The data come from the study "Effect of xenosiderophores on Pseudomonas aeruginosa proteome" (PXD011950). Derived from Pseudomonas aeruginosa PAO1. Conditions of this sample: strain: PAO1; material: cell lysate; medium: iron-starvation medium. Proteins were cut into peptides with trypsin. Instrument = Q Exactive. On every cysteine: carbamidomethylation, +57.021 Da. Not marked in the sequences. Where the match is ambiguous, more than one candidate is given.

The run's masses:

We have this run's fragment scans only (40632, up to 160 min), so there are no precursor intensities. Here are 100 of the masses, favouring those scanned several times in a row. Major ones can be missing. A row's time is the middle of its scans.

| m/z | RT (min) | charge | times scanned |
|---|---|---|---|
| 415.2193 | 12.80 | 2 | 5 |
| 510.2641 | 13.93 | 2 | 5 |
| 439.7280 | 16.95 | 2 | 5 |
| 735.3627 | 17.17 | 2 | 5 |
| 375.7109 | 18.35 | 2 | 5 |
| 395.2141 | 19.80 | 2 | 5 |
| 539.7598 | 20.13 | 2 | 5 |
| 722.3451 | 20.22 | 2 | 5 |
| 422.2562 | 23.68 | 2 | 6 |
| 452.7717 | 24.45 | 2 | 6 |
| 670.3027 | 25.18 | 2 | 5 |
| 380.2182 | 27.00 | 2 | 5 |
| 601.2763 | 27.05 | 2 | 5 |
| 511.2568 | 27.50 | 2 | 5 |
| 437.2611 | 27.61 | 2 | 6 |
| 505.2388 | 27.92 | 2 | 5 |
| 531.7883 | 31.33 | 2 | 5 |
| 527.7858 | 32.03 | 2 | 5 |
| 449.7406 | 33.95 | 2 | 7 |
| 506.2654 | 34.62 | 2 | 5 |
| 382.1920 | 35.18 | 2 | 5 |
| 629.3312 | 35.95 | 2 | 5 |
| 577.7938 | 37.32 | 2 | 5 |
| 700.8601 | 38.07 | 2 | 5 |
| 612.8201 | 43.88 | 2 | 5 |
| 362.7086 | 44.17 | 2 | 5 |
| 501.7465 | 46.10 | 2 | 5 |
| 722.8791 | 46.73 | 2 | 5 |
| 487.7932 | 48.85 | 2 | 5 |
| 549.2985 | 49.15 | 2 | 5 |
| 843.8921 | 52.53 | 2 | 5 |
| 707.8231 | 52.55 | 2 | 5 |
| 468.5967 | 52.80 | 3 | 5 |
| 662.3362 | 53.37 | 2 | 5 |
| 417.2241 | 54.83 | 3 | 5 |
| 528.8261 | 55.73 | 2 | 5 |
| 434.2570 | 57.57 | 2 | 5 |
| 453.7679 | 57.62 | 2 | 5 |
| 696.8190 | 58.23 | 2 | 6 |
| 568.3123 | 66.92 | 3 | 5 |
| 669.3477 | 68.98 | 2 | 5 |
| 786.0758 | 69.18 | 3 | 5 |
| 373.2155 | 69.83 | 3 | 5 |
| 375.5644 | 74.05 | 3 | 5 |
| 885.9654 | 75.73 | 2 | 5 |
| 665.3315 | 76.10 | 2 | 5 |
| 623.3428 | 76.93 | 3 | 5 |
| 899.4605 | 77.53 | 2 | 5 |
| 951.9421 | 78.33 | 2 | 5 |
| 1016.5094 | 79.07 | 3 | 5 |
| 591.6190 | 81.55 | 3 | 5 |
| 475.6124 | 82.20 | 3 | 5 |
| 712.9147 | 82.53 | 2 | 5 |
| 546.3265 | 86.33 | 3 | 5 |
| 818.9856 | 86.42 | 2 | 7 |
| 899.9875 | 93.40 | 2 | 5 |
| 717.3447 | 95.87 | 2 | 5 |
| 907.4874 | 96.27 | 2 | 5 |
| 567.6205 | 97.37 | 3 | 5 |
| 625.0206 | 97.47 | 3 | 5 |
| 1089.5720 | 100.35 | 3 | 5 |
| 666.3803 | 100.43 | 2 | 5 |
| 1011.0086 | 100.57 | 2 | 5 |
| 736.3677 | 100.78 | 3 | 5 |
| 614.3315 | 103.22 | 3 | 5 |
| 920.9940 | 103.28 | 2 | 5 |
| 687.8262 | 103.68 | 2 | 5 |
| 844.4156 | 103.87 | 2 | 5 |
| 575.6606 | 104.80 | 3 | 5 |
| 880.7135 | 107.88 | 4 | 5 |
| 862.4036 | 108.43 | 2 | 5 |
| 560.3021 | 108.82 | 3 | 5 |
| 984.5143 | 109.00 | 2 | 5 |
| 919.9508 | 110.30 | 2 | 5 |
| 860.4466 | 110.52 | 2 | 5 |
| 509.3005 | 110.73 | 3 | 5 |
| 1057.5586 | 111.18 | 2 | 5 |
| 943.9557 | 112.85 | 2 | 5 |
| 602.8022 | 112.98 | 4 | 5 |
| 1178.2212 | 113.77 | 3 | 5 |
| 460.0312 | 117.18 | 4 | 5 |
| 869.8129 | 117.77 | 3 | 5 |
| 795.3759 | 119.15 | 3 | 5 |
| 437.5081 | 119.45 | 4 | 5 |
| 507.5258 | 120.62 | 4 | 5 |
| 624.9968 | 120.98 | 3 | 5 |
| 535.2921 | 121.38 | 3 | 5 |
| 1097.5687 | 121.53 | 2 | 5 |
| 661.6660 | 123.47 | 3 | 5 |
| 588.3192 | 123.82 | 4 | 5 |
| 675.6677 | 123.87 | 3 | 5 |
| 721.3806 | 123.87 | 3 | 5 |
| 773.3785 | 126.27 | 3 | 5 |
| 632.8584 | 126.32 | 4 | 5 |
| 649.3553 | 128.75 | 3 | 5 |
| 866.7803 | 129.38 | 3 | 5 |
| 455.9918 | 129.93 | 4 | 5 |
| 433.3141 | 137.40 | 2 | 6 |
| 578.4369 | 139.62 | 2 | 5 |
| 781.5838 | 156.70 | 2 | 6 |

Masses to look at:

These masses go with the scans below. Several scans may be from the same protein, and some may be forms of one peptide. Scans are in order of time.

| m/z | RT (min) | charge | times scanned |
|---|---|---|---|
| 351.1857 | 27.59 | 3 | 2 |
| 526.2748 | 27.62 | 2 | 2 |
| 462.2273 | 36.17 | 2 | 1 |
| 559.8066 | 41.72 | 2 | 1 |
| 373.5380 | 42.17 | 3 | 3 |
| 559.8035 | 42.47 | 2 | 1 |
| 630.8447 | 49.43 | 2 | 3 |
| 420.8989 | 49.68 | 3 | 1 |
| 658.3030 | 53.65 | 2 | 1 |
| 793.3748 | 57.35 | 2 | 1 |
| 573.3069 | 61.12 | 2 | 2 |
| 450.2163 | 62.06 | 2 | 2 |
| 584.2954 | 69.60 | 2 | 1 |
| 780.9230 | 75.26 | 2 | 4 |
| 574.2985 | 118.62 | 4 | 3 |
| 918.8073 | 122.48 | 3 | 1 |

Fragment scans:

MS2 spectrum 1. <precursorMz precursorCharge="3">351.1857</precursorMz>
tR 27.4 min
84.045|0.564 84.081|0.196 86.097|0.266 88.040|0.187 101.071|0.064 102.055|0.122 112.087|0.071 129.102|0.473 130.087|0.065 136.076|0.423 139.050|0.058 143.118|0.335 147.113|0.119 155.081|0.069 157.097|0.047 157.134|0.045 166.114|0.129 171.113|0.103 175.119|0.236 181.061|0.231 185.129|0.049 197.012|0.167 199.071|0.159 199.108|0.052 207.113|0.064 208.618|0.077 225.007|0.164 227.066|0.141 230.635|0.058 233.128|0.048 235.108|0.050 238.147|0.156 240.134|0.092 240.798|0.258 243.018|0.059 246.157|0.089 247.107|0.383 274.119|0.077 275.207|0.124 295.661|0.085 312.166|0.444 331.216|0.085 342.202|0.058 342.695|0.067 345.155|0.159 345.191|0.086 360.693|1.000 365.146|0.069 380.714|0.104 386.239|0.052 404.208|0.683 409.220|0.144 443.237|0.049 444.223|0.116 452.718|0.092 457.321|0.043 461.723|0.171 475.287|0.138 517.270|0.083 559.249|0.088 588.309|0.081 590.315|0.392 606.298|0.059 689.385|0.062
Assignments:
- 147.113: y1+
- 275.207: y2+
- 475.287: y4+
- 238.147: y4++
- 590.315: y5+
- 295.661: y5++
- 689.385: y6+
- 345.191: y6++
- 380.714: y7++
- 129.102: y1-H2O+
- 130.087: y1-NH3+
- 386.239: y3-H2O+
- 274.119: b2-H2O+
- 345.155: b3-H2O+
- 444.223: b4-H2O+
- 559.249: b5-H2O+
- 101.071: a1+
- 84.045: immonium E-H2O
- 84.081: immonium K-NH3
- 88.040: immonium D
- 102.055: immonium E
- 136.076: immonium Y
Interpretation: QYAVDAEKK
ID confidence: 99%
Lower-ranked matches: nothing close
Source protein: Skp-like protein (PA3647, Q9HXY5)

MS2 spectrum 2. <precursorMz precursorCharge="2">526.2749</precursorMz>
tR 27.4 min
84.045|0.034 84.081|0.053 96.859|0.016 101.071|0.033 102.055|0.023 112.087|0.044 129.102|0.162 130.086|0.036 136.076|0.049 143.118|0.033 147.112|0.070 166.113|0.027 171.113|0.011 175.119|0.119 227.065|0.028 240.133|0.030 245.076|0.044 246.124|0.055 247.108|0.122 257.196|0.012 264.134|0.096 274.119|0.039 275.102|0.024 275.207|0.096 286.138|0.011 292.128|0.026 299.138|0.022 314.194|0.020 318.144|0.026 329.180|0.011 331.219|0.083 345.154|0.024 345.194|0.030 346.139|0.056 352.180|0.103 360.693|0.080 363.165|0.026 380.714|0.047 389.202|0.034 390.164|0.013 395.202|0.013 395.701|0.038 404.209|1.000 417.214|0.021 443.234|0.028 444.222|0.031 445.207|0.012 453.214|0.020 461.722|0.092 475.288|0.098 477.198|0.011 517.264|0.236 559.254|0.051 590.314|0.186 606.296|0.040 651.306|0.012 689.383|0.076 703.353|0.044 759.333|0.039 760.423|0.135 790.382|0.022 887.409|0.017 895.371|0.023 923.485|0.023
The same neutral mass as scan 1, at another charge and at about the same time. The peaks in common include that scan's y1+, y2+, y4+, y5+, y6+, y6++ and y7++.
Assignments:
- 147.112: y1+
- 275.207: y2+
- 475.288: y4+
- 590.314: y5+
- 689.383: y6+
- 345.194: y6++
- 760.423: y7+
- 380.714: y7++
- 923.485: y8+
- 292.128: b2+
- 363.165: b3+
- 453.214: b8++
- 129.102: y1-H2O+
- 130.086: y1-NH3+
- 257.196: y2-H2O+
- 274.119: b2-H2O+
- 275.102: b2-NH3+
- 345.154: b3-H2O+
- 346.139: b3-NH3+
- 444.222: b4-H2O+
- 445.207: b4-NH3+
- 559.254: b5-H2O+
- 759.333: b7-H2O+
- 101.071: a1+
- 264.134: a2+
- 517.264: precursor-H2O++
- 286.138: internal-AVD
- 329.180: internal-AEK
- 84.045: immonium E-H2O
- 84.081: immonium K-NH3
- 102.055: immonium E
- 136.076: immonium Y
Interpretation: QYAVDAEKK
ID confidence: 99%
Lower-ranked matches: nothing close
Source protein: Skp-like protein (PA3647, Q9HXY5)

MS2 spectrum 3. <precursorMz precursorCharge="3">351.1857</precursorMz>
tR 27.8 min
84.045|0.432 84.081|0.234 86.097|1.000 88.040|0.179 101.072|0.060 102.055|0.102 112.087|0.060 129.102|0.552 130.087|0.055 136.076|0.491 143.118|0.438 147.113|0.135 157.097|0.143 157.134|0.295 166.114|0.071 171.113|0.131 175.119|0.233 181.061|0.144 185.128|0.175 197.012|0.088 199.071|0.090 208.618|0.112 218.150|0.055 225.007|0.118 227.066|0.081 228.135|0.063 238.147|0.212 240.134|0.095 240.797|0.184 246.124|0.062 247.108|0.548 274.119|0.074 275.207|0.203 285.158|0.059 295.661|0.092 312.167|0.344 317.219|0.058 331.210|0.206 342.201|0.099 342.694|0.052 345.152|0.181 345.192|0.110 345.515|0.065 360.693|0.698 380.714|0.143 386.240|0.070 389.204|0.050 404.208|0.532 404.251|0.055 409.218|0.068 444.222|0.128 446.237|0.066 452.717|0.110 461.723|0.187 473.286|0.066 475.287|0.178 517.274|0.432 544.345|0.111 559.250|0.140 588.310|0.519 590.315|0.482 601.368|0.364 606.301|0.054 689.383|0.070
Same precursor as scan 1 and at about the same time. The peaks in common include scan 1's y2+, y4+, y4++, y5+, y5++, y6+, y6++ and y7++.
Assignments:
- 147.113: y1+
- 275.207: y2+
- 404.251: y3+
- 475.287: y4+
- 238.147: y4++
- 590.315: y5+
- 295.661: y5++
- 689.383: y6+
- 345.192: y6++
- 380.714: y7++
- 129.102: y1-H2O+
- 130.087: y1-NH3+
- 386.240: y3-H2O+
- 274.119: b2-H2O+
- 345.152: b3-H2O+
- 444.222: b4-H2O+
- 559.250: b5-H2O+
- 101.072: a1+
- 84.045: immonium E-H2O
- 84.081: immonium K-NH3
- 88.040: immonium D
- 102.055: immonium E
- 136.076: immonium Y
Interpretation: QYAVDAEKK
ID confidence: 99%
Lower-ranked matches: nothing close
Source protein: Skp-like protein (PA3647, Q9HXY5)

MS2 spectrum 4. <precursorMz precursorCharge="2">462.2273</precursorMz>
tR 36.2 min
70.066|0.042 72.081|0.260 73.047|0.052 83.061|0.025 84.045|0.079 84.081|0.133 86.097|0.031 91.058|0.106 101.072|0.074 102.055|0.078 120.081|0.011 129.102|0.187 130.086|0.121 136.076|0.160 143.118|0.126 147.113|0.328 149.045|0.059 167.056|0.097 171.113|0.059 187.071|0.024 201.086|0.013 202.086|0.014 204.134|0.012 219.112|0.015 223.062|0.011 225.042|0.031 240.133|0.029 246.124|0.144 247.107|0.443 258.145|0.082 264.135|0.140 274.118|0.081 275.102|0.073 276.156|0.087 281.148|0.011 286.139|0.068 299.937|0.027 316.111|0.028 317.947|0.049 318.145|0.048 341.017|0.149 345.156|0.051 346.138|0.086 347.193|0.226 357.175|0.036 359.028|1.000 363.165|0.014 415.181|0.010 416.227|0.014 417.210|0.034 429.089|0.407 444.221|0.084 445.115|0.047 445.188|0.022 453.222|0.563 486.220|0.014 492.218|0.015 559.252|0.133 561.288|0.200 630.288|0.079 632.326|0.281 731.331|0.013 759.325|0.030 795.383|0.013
Relative to scan 2, the neutral mass is about 128.10 Da lighter. Recurring here: scan 2's b3+ and y1+. Shifted by that mass, divided by the ion's charge: scan 2's y4+ to 347.193 (y3+ here), y6+ to 561.288 (y5+ here), y6++ to 281.148 (y5++ here), y7+ to 632.326 (y6+ here), y8+ to 795.383 (y7+ here).
Assignments:
- 147.113: y1+
- 276.156: y2+
- 347.193: y3+
- 561.288: y5+
- 281.148: y5++
- 632.326: y6+
- 795.383: y7+
- 363.165: b3+
- 129.102: y1-H2O+
- 130.086: y1-NH3+
- 258.145: y2-H2O+
- 274.118: b2-H2O+
- 275.102: b2-NH3+
- 345.156: b3-H2O+
- 346.138: b3-NH3+
- 444.221: b4-H2O+
- 559.252: b5-H2O+
- 630.288: b6-H2O+
- 759.325: b7-H2O+
- 101.072: a1+
- 264.135: a2+
- 453.222: precursor-H2O++
- 143.118: internal-AV-CO
- 171.113: internal-AV
- 187.071: internal-DA
- 201.086: internal-AE
- 286.139: internal-AVD
- 357.175: internal-AVDA
- 415.181: internal-VDAE
- 72.081: immonium V
- 84.045: immonium E-H2O
- 84.081: immonium K-NH3
- 102.055: immonium E
- 136.076: immonium Y
Interpretation: QYAVDAEK
ID confidence: 99%
Lower-ranked matches: nothing close
Source protein: Skp-like protein (PA3647, Q9HXY5)

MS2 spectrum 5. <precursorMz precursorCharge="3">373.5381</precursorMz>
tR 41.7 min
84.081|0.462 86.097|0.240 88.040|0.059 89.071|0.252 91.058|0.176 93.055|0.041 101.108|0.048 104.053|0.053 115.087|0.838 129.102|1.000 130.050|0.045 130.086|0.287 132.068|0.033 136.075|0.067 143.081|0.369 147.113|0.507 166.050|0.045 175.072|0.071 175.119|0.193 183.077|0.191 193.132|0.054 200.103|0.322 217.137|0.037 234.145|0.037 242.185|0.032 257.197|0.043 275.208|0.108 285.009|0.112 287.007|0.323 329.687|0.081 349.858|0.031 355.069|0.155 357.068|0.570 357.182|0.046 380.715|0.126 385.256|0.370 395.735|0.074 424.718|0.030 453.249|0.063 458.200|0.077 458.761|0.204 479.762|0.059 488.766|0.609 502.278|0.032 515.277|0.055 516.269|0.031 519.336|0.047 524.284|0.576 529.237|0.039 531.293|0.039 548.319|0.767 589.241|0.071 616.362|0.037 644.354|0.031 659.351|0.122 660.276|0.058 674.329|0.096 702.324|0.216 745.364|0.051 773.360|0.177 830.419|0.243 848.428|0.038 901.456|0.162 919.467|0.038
Assignments:
- 147.113: y1+
- 275.208: y2+
- 519.336: y4+
- 395.735: y6++
- 453.249: y7++
- 488.766: y8++
- 524.284: y9++
- 349.858: y9+++
- 143.081: b2+
- 129.102: y1-H2O+
- 130.086: y1-NH3+
- 257.197: y2-H2O+
- 479.762: y8-H2O++
- 515.277: y9-H2O++
- 115.087: a2+
- 458.200: internal-ADRD
- 84.081: immonium K-NH3
- 86.097: immonium L/I
- 88.040: immonium D
- 101.108: immonium K
- 104.053: immonium M
Interpretation: AAADRDMLKK
ID confidence: 99%
Lower-ranked matches: nothing close
Source protein: Skp-like protein (PA3647, Q9HXY5)

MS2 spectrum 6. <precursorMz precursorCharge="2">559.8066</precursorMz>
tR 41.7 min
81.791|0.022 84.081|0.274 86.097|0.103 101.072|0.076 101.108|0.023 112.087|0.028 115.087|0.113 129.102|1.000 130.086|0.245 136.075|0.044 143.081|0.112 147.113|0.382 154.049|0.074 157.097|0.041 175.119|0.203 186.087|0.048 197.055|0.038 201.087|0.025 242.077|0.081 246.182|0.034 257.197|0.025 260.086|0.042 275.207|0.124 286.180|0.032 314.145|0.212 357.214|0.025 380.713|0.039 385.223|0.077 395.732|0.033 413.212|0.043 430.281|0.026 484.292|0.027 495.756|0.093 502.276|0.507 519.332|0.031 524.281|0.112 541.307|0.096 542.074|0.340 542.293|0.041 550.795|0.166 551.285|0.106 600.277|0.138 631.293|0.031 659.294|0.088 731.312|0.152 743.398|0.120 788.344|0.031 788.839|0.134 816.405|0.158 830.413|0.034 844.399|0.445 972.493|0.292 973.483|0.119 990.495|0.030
Same neutral mass as scan 5, at another charge and at about the same time. Shared peaks include that scan's b2+, y1+, y2+, y4+, y6++ and y9++.
Assignments:
- 147.113: y1+
- 275.207: y2+
- 519.332: y4+
- 395.732: y6++
- 524.281: y9++
- 143.081: b2+
- 600.277: b6+
- 731.312: b7+
- 844.399: b8+
- 972.493: b9+
- 129.102: y1-H2O+
- 130.086: y1-NH3+
- 257.197: y2-H2O+
- 115.087: a2+
- 816.405: a8+
- 550.795: precursor-H2O++
- 551.285: precursor-NH3++
- 84.081: immonium K-NH3
- 86.097: immonium L/I
- 101.108: immonium K
- 112.087: immonium R-NH3
Interpretation: AAADRDMLKK
ID confidence: 90%
Lower-ranked matches: nothing close
Source protein: Skp-like protein (PA3647, Q9HXY5)

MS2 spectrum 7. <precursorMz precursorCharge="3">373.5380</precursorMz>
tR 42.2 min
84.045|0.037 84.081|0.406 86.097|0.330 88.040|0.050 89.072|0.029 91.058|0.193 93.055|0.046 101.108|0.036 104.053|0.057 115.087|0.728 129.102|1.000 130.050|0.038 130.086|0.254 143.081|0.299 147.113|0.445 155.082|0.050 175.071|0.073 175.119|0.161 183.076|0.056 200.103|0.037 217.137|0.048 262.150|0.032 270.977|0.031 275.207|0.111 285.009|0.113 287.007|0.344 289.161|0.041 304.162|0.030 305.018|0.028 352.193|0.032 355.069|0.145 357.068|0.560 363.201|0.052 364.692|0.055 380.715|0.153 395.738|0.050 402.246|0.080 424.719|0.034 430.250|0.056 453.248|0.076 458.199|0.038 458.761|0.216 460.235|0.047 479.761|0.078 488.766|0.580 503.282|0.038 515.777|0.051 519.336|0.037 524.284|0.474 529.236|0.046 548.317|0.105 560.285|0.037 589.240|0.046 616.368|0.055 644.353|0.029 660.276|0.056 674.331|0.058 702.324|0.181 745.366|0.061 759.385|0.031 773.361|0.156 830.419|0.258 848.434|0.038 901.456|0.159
The same precursor as scan 5 and at about the same time. Recurring here: that scan's b2+, y1+, y2+, y4+, y6++, y7++, y8++ and y9++.
Assignments:
- 147.113: y1+
- 275.207: y2+
- 519.336: y4+
- 395.738: y6++
- 453.248: y7++
- 488.766: y8++
- 524.284: y9++
- 143.081: b2+
- 129.102: y1-H2O+
- 130.086: y1-NH3+
- 479.761: y8-H2O++
- 115.087: a2+
- 458.199: internal-ADRD
- 84.081: immonium K-NH3
- 86.097: immonium L/I
- 88.040: immonium D
- 101.108: immonium K
- 104.053: immonium M
Interpretation: AAADRDMLKK
ID confidence: 99%
Lower-ranked matches: nothing close
Source protein: Skp-like protein (PA3647, Q9HXY5)

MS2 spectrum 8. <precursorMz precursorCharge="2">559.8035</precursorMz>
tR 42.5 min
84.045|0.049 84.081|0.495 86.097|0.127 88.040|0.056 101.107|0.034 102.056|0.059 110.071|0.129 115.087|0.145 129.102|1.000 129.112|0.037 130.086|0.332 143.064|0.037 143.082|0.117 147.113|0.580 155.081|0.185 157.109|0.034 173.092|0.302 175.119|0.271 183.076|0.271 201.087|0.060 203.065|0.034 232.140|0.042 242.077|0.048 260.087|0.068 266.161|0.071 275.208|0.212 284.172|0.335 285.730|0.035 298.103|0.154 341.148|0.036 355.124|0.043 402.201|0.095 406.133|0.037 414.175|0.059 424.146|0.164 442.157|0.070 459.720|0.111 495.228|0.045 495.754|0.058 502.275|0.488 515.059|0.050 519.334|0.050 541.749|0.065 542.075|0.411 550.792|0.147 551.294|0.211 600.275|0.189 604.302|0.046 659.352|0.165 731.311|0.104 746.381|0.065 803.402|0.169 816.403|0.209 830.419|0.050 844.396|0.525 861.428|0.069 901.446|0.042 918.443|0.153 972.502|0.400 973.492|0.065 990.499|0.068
Same neutral mass as scan 5, in a different charge state. Shared peaks include that scan's b2+, y1+, y2+ and y4+.
Assignments:
- 147.113: y1+
- 275.208: y2+
- 519.334: y4+
- 143.082: b2+
- 600.275: b6+
- 731.311: b7+
- 844.396: b8+
- 972.502: b9+
- 129.102: y1-H2O+
- 130.086: y1-NH3+
- 115.087: a2+
- 816.403: a8+
- 550.792: precursor-H2O++
- 551.294: precursor-NH3++
- 84.081: immonium K-NH3
- 86.097: immonium L/I
- 88.040: immonium D
- 101.107: immonium K
- 129.112: immonium R
Interpretation: AAADRDMLKK
ID confidence: 95%
Lower-ranked matches: nothing close
Source protein: Skp-like protein (PA3647, Q9HXY5)

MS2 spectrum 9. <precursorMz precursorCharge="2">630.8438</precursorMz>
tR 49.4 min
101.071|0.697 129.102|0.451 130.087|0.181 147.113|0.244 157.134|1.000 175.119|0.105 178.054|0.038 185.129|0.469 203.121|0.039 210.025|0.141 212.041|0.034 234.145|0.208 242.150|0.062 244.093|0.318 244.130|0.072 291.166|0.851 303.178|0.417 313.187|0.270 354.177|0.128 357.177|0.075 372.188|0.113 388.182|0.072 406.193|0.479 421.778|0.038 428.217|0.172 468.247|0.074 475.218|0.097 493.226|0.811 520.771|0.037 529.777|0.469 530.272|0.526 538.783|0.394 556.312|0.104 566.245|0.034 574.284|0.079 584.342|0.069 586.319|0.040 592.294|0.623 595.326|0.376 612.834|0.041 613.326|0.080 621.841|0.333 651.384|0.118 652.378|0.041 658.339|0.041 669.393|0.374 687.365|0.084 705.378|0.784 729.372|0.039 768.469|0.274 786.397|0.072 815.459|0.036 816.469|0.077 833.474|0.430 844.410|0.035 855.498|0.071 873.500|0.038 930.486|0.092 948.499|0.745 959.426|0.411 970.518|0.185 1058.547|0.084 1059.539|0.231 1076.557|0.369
Assignments:
- 147.113: y1+
- 234.145: y2+
- 291.166: y3+
- 406.193: y4+
- 493.226: y5+
- 592.294: y6+
- 705.378: y7+
- 833.474: y8+
- 948.499: y9+
- 1076.557: y10+
- 538.783: y10++
- 595.326: y11++
- 185.129: b2+
- 313.187: b3+
- 428.217: b4+
- 556.312: b5+
- 669.393: b6+
- 768.469: b7+
- 855.498: b8+
- 970.518: b9+
- 129.102: y1-H2O+
- 130.087: y1-NH3+
- 388.182: y4-H2O+
- 475.218: y5-H2O+
- 574.284: y6-H2O+
- 687.365: y7-H2O+
- 815.459: y8-H2O+
- 930.486: y9-H2O+
- 1058.547: y10-H2O+
- 1059.539: y10-NH3+
- 529.777: y10-H2O++
- 530.272: y10-NH3++
- 586.319: y11-H2O++
- 651.384: b6-H2O+
- 157.134: a2+
- 621.841: precursor-H2O++
- 242.150: internal-LQ
- 244.093: internal-QD
- 244.130: internal-DK
- 357.177: internal-LQD
- 372.188: internal-QDK
- 101.071: immonium Q
Interpretation: ALQDKLVSN(deam)GSK
ID confidence: 99%
Lower-ranked matches: nothing close
Source protein: Skp-like protein (PA3647, Q9HXY5)

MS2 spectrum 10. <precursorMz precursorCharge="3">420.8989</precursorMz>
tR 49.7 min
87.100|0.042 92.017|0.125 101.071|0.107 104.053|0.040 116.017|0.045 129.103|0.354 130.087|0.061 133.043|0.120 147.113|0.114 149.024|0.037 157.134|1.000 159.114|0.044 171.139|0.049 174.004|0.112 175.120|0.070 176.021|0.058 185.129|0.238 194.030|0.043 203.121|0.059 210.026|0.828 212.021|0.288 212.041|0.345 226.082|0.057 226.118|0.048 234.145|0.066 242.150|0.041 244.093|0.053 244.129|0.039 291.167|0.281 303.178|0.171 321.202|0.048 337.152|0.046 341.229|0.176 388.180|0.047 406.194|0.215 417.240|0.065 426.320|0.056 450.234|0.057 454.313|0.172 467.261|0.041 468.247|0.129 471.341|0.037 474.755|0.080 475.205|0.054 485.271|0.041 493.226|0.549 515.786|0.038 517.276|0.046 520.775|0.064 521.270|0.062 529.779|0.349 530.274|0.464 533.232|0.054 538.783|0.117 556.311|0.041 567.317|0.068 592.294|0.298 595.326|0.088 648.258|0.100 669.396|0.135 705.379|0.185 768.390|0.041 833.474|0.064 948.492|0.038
The same neutral mass as scan 9, at another charge and at about the same time. Recurring here: scan 9's y4+, y5+, y6+, y7+, y8+, y9+, y10++ and y11++.
Assignments:
- 147.113: y1+
- 234.145: y2+
- 291.167: y3+
- 406.194: y4+
- 493.226: y5+
- 592.294: y6+
- 705.379: y7+
- 833.474: y8+
- 417.240: y8++
- 948.492: y9+
- 474.755: y9++
- 538.783: y10++
- 595.326: y11++
- 185.129: b2+
- 556.311: b5+
- 669.396: b6+
- 129.103: y1-H2O+
- 130.087: y1-NH3+
- 388.180: y4-H2O+
- 529.779: y10-H2O++
- 530.274: y10-NH3++
- 157.134: a2+
- 242.150: internal-LQ
- 244.093: internal-QD
- 244.129: internal-DK
- 485.271: internal-LQDK
- 101.071: immonium Q
Interpretation: ALQDKLVSN(deam)GSK
ID confidence: 99%
Lower-ranked matches: nothing close
Source protein: Skp-like protein (PA3647, Q9HXY5)

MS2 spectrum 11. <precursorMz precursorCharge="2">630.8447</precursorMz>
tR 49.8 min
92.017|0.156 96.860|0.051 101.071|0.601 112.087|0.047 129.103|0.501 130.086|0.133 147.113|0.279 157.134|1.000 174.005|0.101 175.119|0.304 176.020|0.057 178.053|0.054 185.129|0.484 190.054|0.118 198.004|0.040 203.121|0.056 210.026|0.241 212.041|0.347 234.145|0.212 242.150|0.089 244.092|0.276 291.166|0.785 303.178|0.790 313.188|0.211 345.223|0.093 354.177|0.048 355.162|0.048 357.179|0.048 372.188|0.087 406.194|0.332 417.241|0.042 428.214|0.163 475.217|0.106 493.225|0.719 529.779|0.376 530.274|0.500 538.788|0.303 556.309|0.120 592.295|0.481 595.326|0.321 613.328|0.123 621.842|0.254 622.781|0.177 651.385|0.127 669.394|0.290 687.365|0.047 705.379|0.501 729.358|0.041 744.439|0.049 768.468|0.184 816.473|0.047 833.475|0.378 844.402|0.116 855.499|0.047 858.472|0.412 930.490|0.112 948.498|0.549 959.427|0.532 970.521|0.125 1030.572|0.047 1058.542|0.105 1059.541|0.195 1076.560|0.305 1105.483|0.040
Same neutral mass as scan 10, in a different charge state and at about the same time. Recurring here: scan 10's y5+, y6+, y7+, y8+, y8++, y9+, y10++ and y11++.
Assignments:
- 147.113: y1+
- 234.145: y2+
- 291.166: y3+
- 406.194: y4+
- 493.225: y5+
- 592.295: y6+
- 705.379: y7+
- 833.475: y8+
- 417.241: y8++
- 948.498: y9+
- 1076.560: y10+
- 538.788: y10++
- 595.326: y11++
- 185.129: b2+
- 313.188: b3+
- 428.214: b4+
- 556.309: b5+
- 669.394: b6+
- 768.468: b7+
- 855.499: b8+
- 970.521: b9+
- 129.103: y1-H2O+
- 130.086: y1-NH3+
- 475.217: y5-H2O+
- 687.365: y7-H2O+
- 930.490: y9-H2O+
- 1058.542: y10-H2O+
- 1059.541: y10-NH3+
- 529.779: y10-H2O++
- 530.274: y10-NH3++
- 651.385: b6-H2O+
- 157.134: a2+
- 621.842: precursor-H2O++
- 242.150: internal-LQ
- 244.092: internal-QD
- 357.179: internal-LQD
- 372.188: internal-QDK
- 101.071: immonium Q
Interpretation: ALQDKLVSN(deam)GSK
ID confidence: 99%
Lower-ranked matches: nothing close
Source protein: Skp-like protein (PA3647, Q9HXY5)

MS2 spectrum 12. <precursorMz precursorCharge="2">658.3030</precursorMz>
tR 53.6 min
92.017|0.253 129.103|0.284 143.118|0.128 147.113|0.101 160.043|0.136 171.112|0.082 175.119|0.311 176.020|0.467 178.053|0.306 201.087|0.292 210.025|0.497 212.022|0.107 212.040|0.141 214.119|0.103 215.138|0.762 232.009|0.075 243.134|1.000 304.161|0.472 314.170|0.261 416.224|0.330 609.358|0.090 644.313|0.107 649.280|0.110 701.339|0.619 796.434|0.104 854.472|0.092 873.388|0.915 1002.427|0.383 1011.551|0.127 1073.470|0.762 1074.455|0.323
Assignments:
- 175.119: y1+
- 416.224: y4+
- 644.313: y6+
- 701.339: y7+
- 873.388: y9+
- 1002.427: y10+
- 1073.470: y11+
- 243.134: b2+
- 314.170: b3+
- 215.138: a2+
- 201.087: internal-EA
Interpretation: LEAEGDGPMGPSR
ID confidence: 99%
Lower-ranked matches: nothing close
Source protein: Probable enoyl CoA-hydratase/isomerase (PA3426, Q9HYH9)

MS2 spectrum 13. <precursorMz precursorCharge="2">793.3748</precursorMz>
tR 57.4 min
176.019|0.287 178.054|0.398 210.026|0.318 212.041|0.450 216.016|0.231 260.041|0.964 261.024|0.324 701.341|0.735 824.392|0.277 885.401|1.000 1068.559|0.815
Assignments:
- 701.341: y7+
- 885.401: b8+
Interpretation: NRLEAEGDGPMGPSR
ID confidence: 60%
Lower-ranked matches: nothing close
Source protein: Probable enoyl CoA-hydratase/isomerase (PA3426, Q9HYH9), if the peptide is right

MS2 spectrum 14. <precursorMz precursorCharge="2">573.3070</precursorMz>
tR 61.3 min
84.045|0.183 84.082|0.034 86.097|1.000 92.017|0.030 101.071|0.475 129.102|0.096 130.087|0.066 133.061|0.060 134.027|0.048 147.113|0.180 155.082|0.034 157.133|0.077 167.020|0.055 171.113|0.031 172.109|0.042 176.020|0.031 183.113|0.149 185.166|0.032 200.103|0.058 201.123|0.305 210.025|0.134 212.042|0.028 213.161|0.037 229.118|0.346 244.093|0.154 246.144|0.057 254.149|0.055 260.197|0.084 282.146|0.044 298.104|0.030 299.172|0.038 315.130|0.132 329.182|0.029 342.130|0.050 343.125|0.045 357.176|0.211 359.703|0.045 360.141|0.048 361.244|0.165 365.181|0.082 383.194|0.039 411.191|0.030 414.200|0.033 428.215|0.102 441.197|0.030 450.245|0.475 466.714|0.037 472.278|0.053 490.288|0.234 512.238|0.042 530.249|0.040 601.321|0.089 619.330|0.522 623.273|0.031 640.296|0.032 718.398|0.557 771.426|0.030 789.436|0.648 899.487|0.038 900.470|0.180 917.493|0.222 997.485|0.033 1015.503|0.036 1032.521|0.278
Assignments:
- 147.113: y1+
- 260.197: y2+
- 361.244: y3+
- 490.288: y4+
- 619.330: y5+
- 718.398: y6+
- 359.703: y6++
- 789.436: y7+
- 917.493: y8+
- 1032.521: y9+
- 229.118: b2+
- 357.176: b3+
- 428.215: b4+
- 129.102: y1-H2O+
- 130.087: y1-NH3+
- 472.278: y4-H2O+
- 601.321: y5-H2O+
- 771.426: y7-H2O+
- 899.487: y8-H2O+
- 900.470: y8-NH3+
- 450.245: y8-H2O++
- 1015.503: y9-NH3+
- 411.191: b4-NH3+
- 201.123: a2+
- 329.182: a3+
- 171.113: internal-AV
- 172.109: internal-QA-CO
- 200.103: internal-QA
- 244.093: internal-DQ
- 299.172: internal-QAV
- 315.130: internal-DQA
- 342.130: internal-EET-H2O
- 360.141: internal-EET
- 414.200: internal-DQAV
- 84.045: immonium E-H2O
- 84.082: immonium K-NH3
- 86.097: immonium L/I
- 101.071: immonium Q
Interpretation: LDQAVEETIK
ID confidence: 99%
Lower-ranked matches: nothing close
Source protein: Skp-like protein (PA3647, Q9HXY5)

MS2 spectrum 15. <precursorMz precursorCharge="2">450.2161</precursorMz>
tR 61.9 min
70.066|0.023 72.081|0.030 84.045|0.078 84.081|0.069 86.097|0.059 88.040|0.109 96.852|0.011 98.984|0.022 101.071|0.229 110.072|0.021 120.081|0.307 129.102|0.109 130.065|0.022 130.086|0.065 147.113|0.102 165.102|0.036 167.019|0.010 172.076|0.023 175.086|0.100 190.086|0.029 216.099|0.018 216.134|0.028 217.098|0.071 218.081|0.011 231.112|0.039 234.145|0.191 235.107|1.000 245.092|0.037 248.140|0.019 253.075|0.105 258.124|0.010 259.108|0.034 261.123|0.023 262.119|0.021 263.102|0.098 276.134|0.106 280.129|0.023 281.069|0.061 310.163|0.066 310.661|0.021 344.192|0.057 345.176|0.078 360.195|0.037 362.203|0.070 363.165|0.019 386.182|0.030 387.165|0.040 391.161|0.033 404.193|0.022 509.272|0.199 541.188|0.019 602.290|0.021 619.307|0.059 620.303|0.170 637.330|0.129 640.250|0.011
Assignments:
- 147.113: y1+
- 234.145: y2+
- 362.203: y3+
- 509.272: y4+
- 637.330: y5+
- 263.102: b2+
- 391.161: b3+
- 129.102: y1-H2O+
- 130.086: y1-NH3+
- 216.134: y2-H2O+
- 344.192: y3-H2O+
- 345.176: y3-NH3+
- 620.303: y5-NH3+
- 310.163: y5-H2O++
- 245.092: b2-H2O+
- 88.040: a1+
- 235.107: a2+
- 363.165: a3+
- 216.099: internal-QS
- 248.140: internal-FQ-CO
- 276.134: internal-FQ
- 404.193: internal-QFQ
- 84.045: immonium Q-NH3
- 84.081: immonium K-NH3
- 101.071: immonium Q
- 120.081: immonium F
Interpretation: DFQFQSK
ID confidence: 99%
Lower-ranked matches: nothing close
Source protein: Skp-like protein (PA3647, Q9HXY5)

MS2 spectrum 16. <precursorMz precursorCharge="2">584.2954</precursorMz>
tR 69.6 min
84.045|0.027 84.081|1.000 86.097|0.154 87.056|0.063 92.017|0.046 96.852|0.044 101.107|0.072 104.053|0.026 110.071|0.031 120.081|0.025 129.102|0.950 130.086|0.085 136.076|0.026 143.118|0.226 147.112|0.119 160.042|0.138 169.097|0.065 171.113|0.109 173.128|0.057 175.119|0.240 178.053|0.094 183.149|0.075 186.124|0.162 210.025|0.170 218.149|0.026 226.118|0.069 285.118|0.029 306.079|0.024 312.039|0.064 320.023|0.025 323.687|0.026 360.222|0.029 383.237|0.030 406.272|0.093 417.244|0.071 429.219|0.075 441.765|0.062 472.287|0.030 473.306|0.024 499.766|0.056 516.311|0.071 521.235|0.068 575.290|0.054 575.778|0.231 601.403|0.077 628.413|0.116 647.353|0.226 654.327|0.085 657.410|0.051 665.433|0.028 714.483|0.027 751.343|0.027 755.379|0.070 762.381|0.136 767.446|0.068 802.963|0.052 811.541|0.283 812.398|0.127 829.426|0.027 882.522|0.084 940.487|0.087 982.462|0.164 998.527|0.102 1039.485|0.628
Assignments:
- 175.119: y1+
- 417.244: y3+
- 516.311: y4+
- 647.353: y5+
- 762.381: y6+
- 982.462: y8+
- 1039.485: y9+
- 186.124: b2+
- 521.235: b5+
- 751.343: b7+
- 169.097: b2-NH3+
- 226.118: b3-NH3+
- 101.107: a1+
- 575.290: precursor-H2O++
- 575.778: precursor-NH3++
- 84.045: immonium E-H2O
- 84.081: immonium K-NH3
- 86.097: immonium L/I
- 104.053: immonium M
- 136.076: immonium Y
Interpretation: KGGYDMVIER
ID confidence: 99%
Lower-ranked matches: nothing close
Source protein: Skp-like protein (PA3647, Q9HXY5)
Looks chimeric with: TGRNPQTGKPIKIAAAK, charge 3, m/z 584.35; its peaks: y1+ 147.112, y2+ 218.149, y4+ 360.222, b4+ 429.219, y5+ 473.306, y6+ 601.403, b6+ 654.327, y7+ 714.483, b7+ 755.379, y8+ 811.541, b8+ 812.398

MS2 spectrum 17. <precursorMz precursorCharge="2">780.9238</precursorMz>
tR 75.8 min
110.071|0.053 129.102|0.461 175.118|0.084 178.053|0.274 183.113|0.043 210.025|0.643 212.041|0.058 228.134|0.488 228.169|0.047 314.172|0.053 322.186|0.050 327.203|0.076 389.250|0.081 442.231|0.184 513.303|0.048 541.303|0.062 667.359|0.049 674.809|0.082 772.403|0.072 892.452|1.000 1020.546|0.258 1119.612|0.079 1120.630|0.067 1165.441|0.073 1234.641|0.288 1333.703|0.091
Assignments:
- 175.118: y1+
- 389.250: y3+
- 892.452: y7+
- 1020.546: y8+
- 1119.612: y9+
- 1234.641: y10+
- 1333.703: y11+
- 667.359: y11++
- 228.134: b3+
- 327.203: b4+
- 442.231: b5+
- 541.303: b6+
- 513.303: a6+
- 772.403: precursor-NH3++
- 228.169: internal-VK
- 314.172: internal-VVD
Interpretation: GAVVDVKPQYDITR
ID confidence: 99%
Lower-ranked matches: nothing close
Source protein: Skp-like protein (PA3647, Q9HXY5)

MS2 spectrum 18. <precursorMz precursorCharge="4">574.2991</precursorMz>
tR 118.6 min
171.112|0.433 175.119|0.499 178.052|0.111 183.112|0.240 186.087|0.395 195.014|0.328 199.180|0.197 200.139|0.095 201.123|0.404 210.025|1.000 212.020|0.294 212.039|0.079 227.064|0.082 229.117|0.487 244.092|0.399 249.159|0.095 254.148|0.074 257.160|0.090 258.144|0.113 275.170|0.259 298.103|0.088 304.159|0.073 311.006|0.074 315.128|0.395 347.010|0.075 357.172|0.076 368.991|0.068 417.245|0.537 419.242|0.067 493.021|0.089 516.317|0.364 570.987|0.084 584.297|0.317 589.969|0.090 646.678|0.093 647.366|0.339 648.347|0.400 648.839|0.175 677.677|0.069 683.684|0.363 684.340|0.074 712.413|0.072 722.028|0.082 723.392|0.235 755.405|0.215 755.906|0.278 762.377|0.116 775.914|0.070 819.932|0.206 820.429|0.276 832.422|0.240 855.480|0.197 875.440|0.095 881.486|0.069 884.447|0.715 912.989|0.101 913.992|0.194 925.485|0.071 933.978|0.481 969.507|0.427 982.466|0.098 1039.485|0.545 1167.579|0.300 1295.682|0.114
Against scan 16, the neutral mass is about 1126.59 Da heavier. Shared peaks include that scan's y1+, y3+, y4+, y5+, y6+, y8+ and y9+.
Assignments:
- 175.119: y1+
- 304.159: y2+
- 417.245: y3+
- 516.317: y4+
- 647.366: y5+
- 762.377: y6+
- 982.466: y8+
- 1039.485: y9+
- 1167.579: y10+
- 584.297: y10++
- 1295.682: y11+
- 648.347: y11++
- 755.405: y13++
- 819.932: y14++
- 884.447: y15++
- 589.969: y15+++
- 933.978: y16++
- 969.507: y17++
- 646.678: y17+++
- 229.117: b2+
- 357.172: b3+
- 419.242: b11+++
- 875.440: y15-H2O++
- 925.485: y16-NH3++
- 201.123: a2+
- 171.112: internal-AV
- 244.092: internal-DQ
- 315.128: internal-DQA
- 755.906: y13++ M+1
- 820.429: y14++ M+1
Interpretation: LDQAVEETIKKGGYDMVIER
ID confidence: 99%
Lower-ranked matches: nothing close
Source protein: Skp-like protein (PA3647, Q9HXY5)

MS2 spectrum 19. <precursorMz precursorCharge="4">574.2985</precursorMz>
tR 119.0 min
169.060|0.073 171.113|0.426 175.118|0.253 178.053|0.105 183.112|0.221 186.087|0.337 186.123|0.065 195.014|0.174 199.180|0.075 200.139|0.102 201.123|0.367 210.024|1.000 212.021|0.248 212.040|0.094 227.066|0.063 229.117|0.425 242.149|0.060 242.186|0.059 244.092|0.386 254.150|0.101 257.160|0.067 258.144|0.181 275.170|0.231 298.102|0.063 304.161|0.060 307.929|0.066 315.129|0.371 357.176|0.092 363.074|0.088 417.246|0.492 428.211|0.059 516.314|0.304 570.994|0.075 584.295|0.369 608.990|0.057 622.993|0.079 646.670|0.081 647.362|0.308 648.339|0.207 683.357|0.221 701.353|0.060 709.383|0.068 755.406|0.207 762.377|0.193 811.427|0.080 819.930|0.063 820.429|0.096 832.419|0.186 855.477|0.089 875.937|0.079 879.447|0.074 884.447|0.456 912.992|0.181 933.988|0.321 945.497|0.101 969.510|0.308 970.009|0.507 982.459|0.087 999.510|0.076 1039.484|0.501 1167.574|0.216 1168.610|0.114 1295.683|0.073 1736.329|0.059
Same precursor as scan 18 and at about the same time. Shared peaks include scan 18's y11+, y11++, y13++, y14++, y15++, y16++, y17++ and y17+++.
Assignments:
- 175.118: y1+
- 304.161: y2+
- 417.246: y3+
- 516.314: y4+
- 647.362: y5+
- 762.377: y6+
- 982.459: y8+
- 1039.484: y9+
- 1167.574: y10+
- 584.295: y10++
- 1295.683: y11+
- 648.339: y11++
- 755.406: y13++
- 819.930: y14++
- 884.447: y15++
- 933.988: y16++
- 622.993: y16+++
- 969.510: y17++
- 646.670: y17+++
- 229.117: b2+
- 357.176: b3+
- 428.211: b4+
- 999.510: b9+
- 811.427: y14-NH3++
- 875.937: y15-NH3++
- 201.123: a2+
- 171.113: internal-AV
- 186.123: internal-KG
- 242.186: internal-IK
- 244.092: internal-DQ
- 315.129: internal-DQA
- 820.429: y14++ M+1
- 970.009: y17++ M+1
Interpretation: LDQAVEETIKKGGYDMVIER
ID confidence: 99%
Lower-ranked matches: nothing close
Source protein: Skp-like protein (PA3647, Q9HXY5)

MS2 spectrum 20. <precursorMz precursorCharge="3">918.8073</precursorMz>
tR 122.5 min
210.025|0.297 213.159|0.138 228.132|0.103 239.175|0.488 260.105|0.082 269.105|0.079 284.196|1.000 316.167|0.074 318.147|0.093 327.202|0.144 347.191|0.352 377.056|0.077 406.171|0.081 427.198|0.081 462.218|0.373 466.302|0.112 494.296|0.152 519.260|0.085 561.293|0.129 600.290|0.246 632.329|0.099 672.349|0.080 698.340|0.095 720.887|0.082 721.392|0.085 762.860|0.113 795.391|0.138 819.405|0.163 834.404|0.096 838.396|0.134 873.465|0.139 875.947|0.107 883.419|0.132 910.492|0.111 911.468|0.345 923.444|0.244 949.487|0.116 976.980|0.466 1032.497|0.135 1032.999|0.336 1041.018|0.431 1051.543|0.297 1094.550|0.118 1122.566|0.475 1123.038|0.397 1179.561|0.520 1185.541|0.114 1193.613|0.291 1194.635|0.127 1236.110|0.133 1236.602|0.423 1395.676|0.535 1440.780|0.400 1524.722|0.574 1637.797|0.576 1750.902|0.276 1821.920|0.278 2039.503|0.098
Relative to scan 4, this peptide measures about 1830.96 Da heavier. Recurring here: scan 4's y3+, y5+, y6+ and y7+.
Assignments:
- 347.191: y3+
- 462.218: y4+
- 561.293: y5+
- 632.329: y6+
- 795.391: y7+
- 923.444: y8+
- 1051.543: y9+
- 1122.566: y10+
- 1193.613: y11+
- 1395.676: y13+
- 698.340: y13++
- 1524.722: y14+
- 762.860: y14++
- 1637.797: y15+
- 819.405: y15++
- 1750.902: y16+
- 875.947: y16++
- 1821.920: y17+
- 911.468: y17++
- 976.980: y18++
- 1041.018: y19++
- 1179.561: y21++
- 1236.110: y22++
- 284.196: b3+
- 1032.497: y19-NH3++
- 494.296: b5-NH3+
- 213.159: internal-VL
- 228.132: internal-LN
- 260.105: internal-QM
- 316.167: internal-MAL
- 327.202: internal-VLN
- 406.171: internal-NYQ
- 519.260: internal-LNYQ
Interpretation: IAVLNYQMALLESDAAKQYAVDAEK
ID confidence: 98%
Lower-ranked matches: nothing close
Source protein: Skp-like protein (PA3647, Q9HXY5)

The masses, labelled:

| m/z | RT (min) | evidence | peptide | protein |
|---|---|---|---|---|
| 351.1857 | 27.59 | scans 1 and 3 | QYAVDAEKK | PA3647 |
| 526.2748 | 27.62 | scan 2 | QYAVDAEKK | PA3647 |
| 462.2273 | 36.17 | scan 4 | QYAVDAEK | PA3647 |
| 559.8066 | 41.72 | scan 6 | AAADRDMLKK | PA3647 |
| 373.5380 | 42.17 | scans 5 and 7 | AAADRDMLKK | PA3647 |
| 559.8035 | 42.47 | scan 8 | AAADRDMLKK | PA3647 |
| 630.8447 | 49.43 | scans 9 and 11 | ALQDKLVSN(deam)GSK | PA3647 |
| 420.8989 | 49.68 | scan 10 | ALQDKLVSN(deam)GSK | PA3647 |
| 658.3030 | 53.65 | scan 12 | LEAEGDGPMGPSR | Probable enoyl CoA-hydratase/isomerase (Q9HYH9) |
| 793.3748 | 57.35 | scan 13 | NRLEAEGDGPMGPSR (uncertain) | Probable enoyl CoA-hydratase/isomerase (Q9HYH9), if the peptide is right |
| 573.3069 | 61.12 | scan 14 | LDQAVEETIK | PA3647 |
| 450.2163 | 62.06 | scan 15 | DFQFQSK | PA3647 |
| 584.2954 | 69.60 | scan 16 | KGGYDMVIER | PA3647 |
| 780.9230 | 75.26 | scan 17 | GAVVDVKPQYDITR | PA3647 |
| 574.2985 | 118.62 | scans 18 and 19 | LDQAVEETIKKGGYDMVIER | PA3647 |
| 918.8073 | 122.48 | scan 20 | IAVLNYQMALLESDAAKQYAVDAEK | PA3647 |

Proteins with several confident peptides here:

- Scans 1, 2, 3, 4, 5, 6, 7, 8, 9, 10, 11, 14, 15, 16, 17, 18, 19 and 20: 10 peptides of Skp-like protein (PA3647, Q9HXY5). These scans cover residues 26-51, 68-79, 98-104, 111-120 and 125-158 of its 168 residues.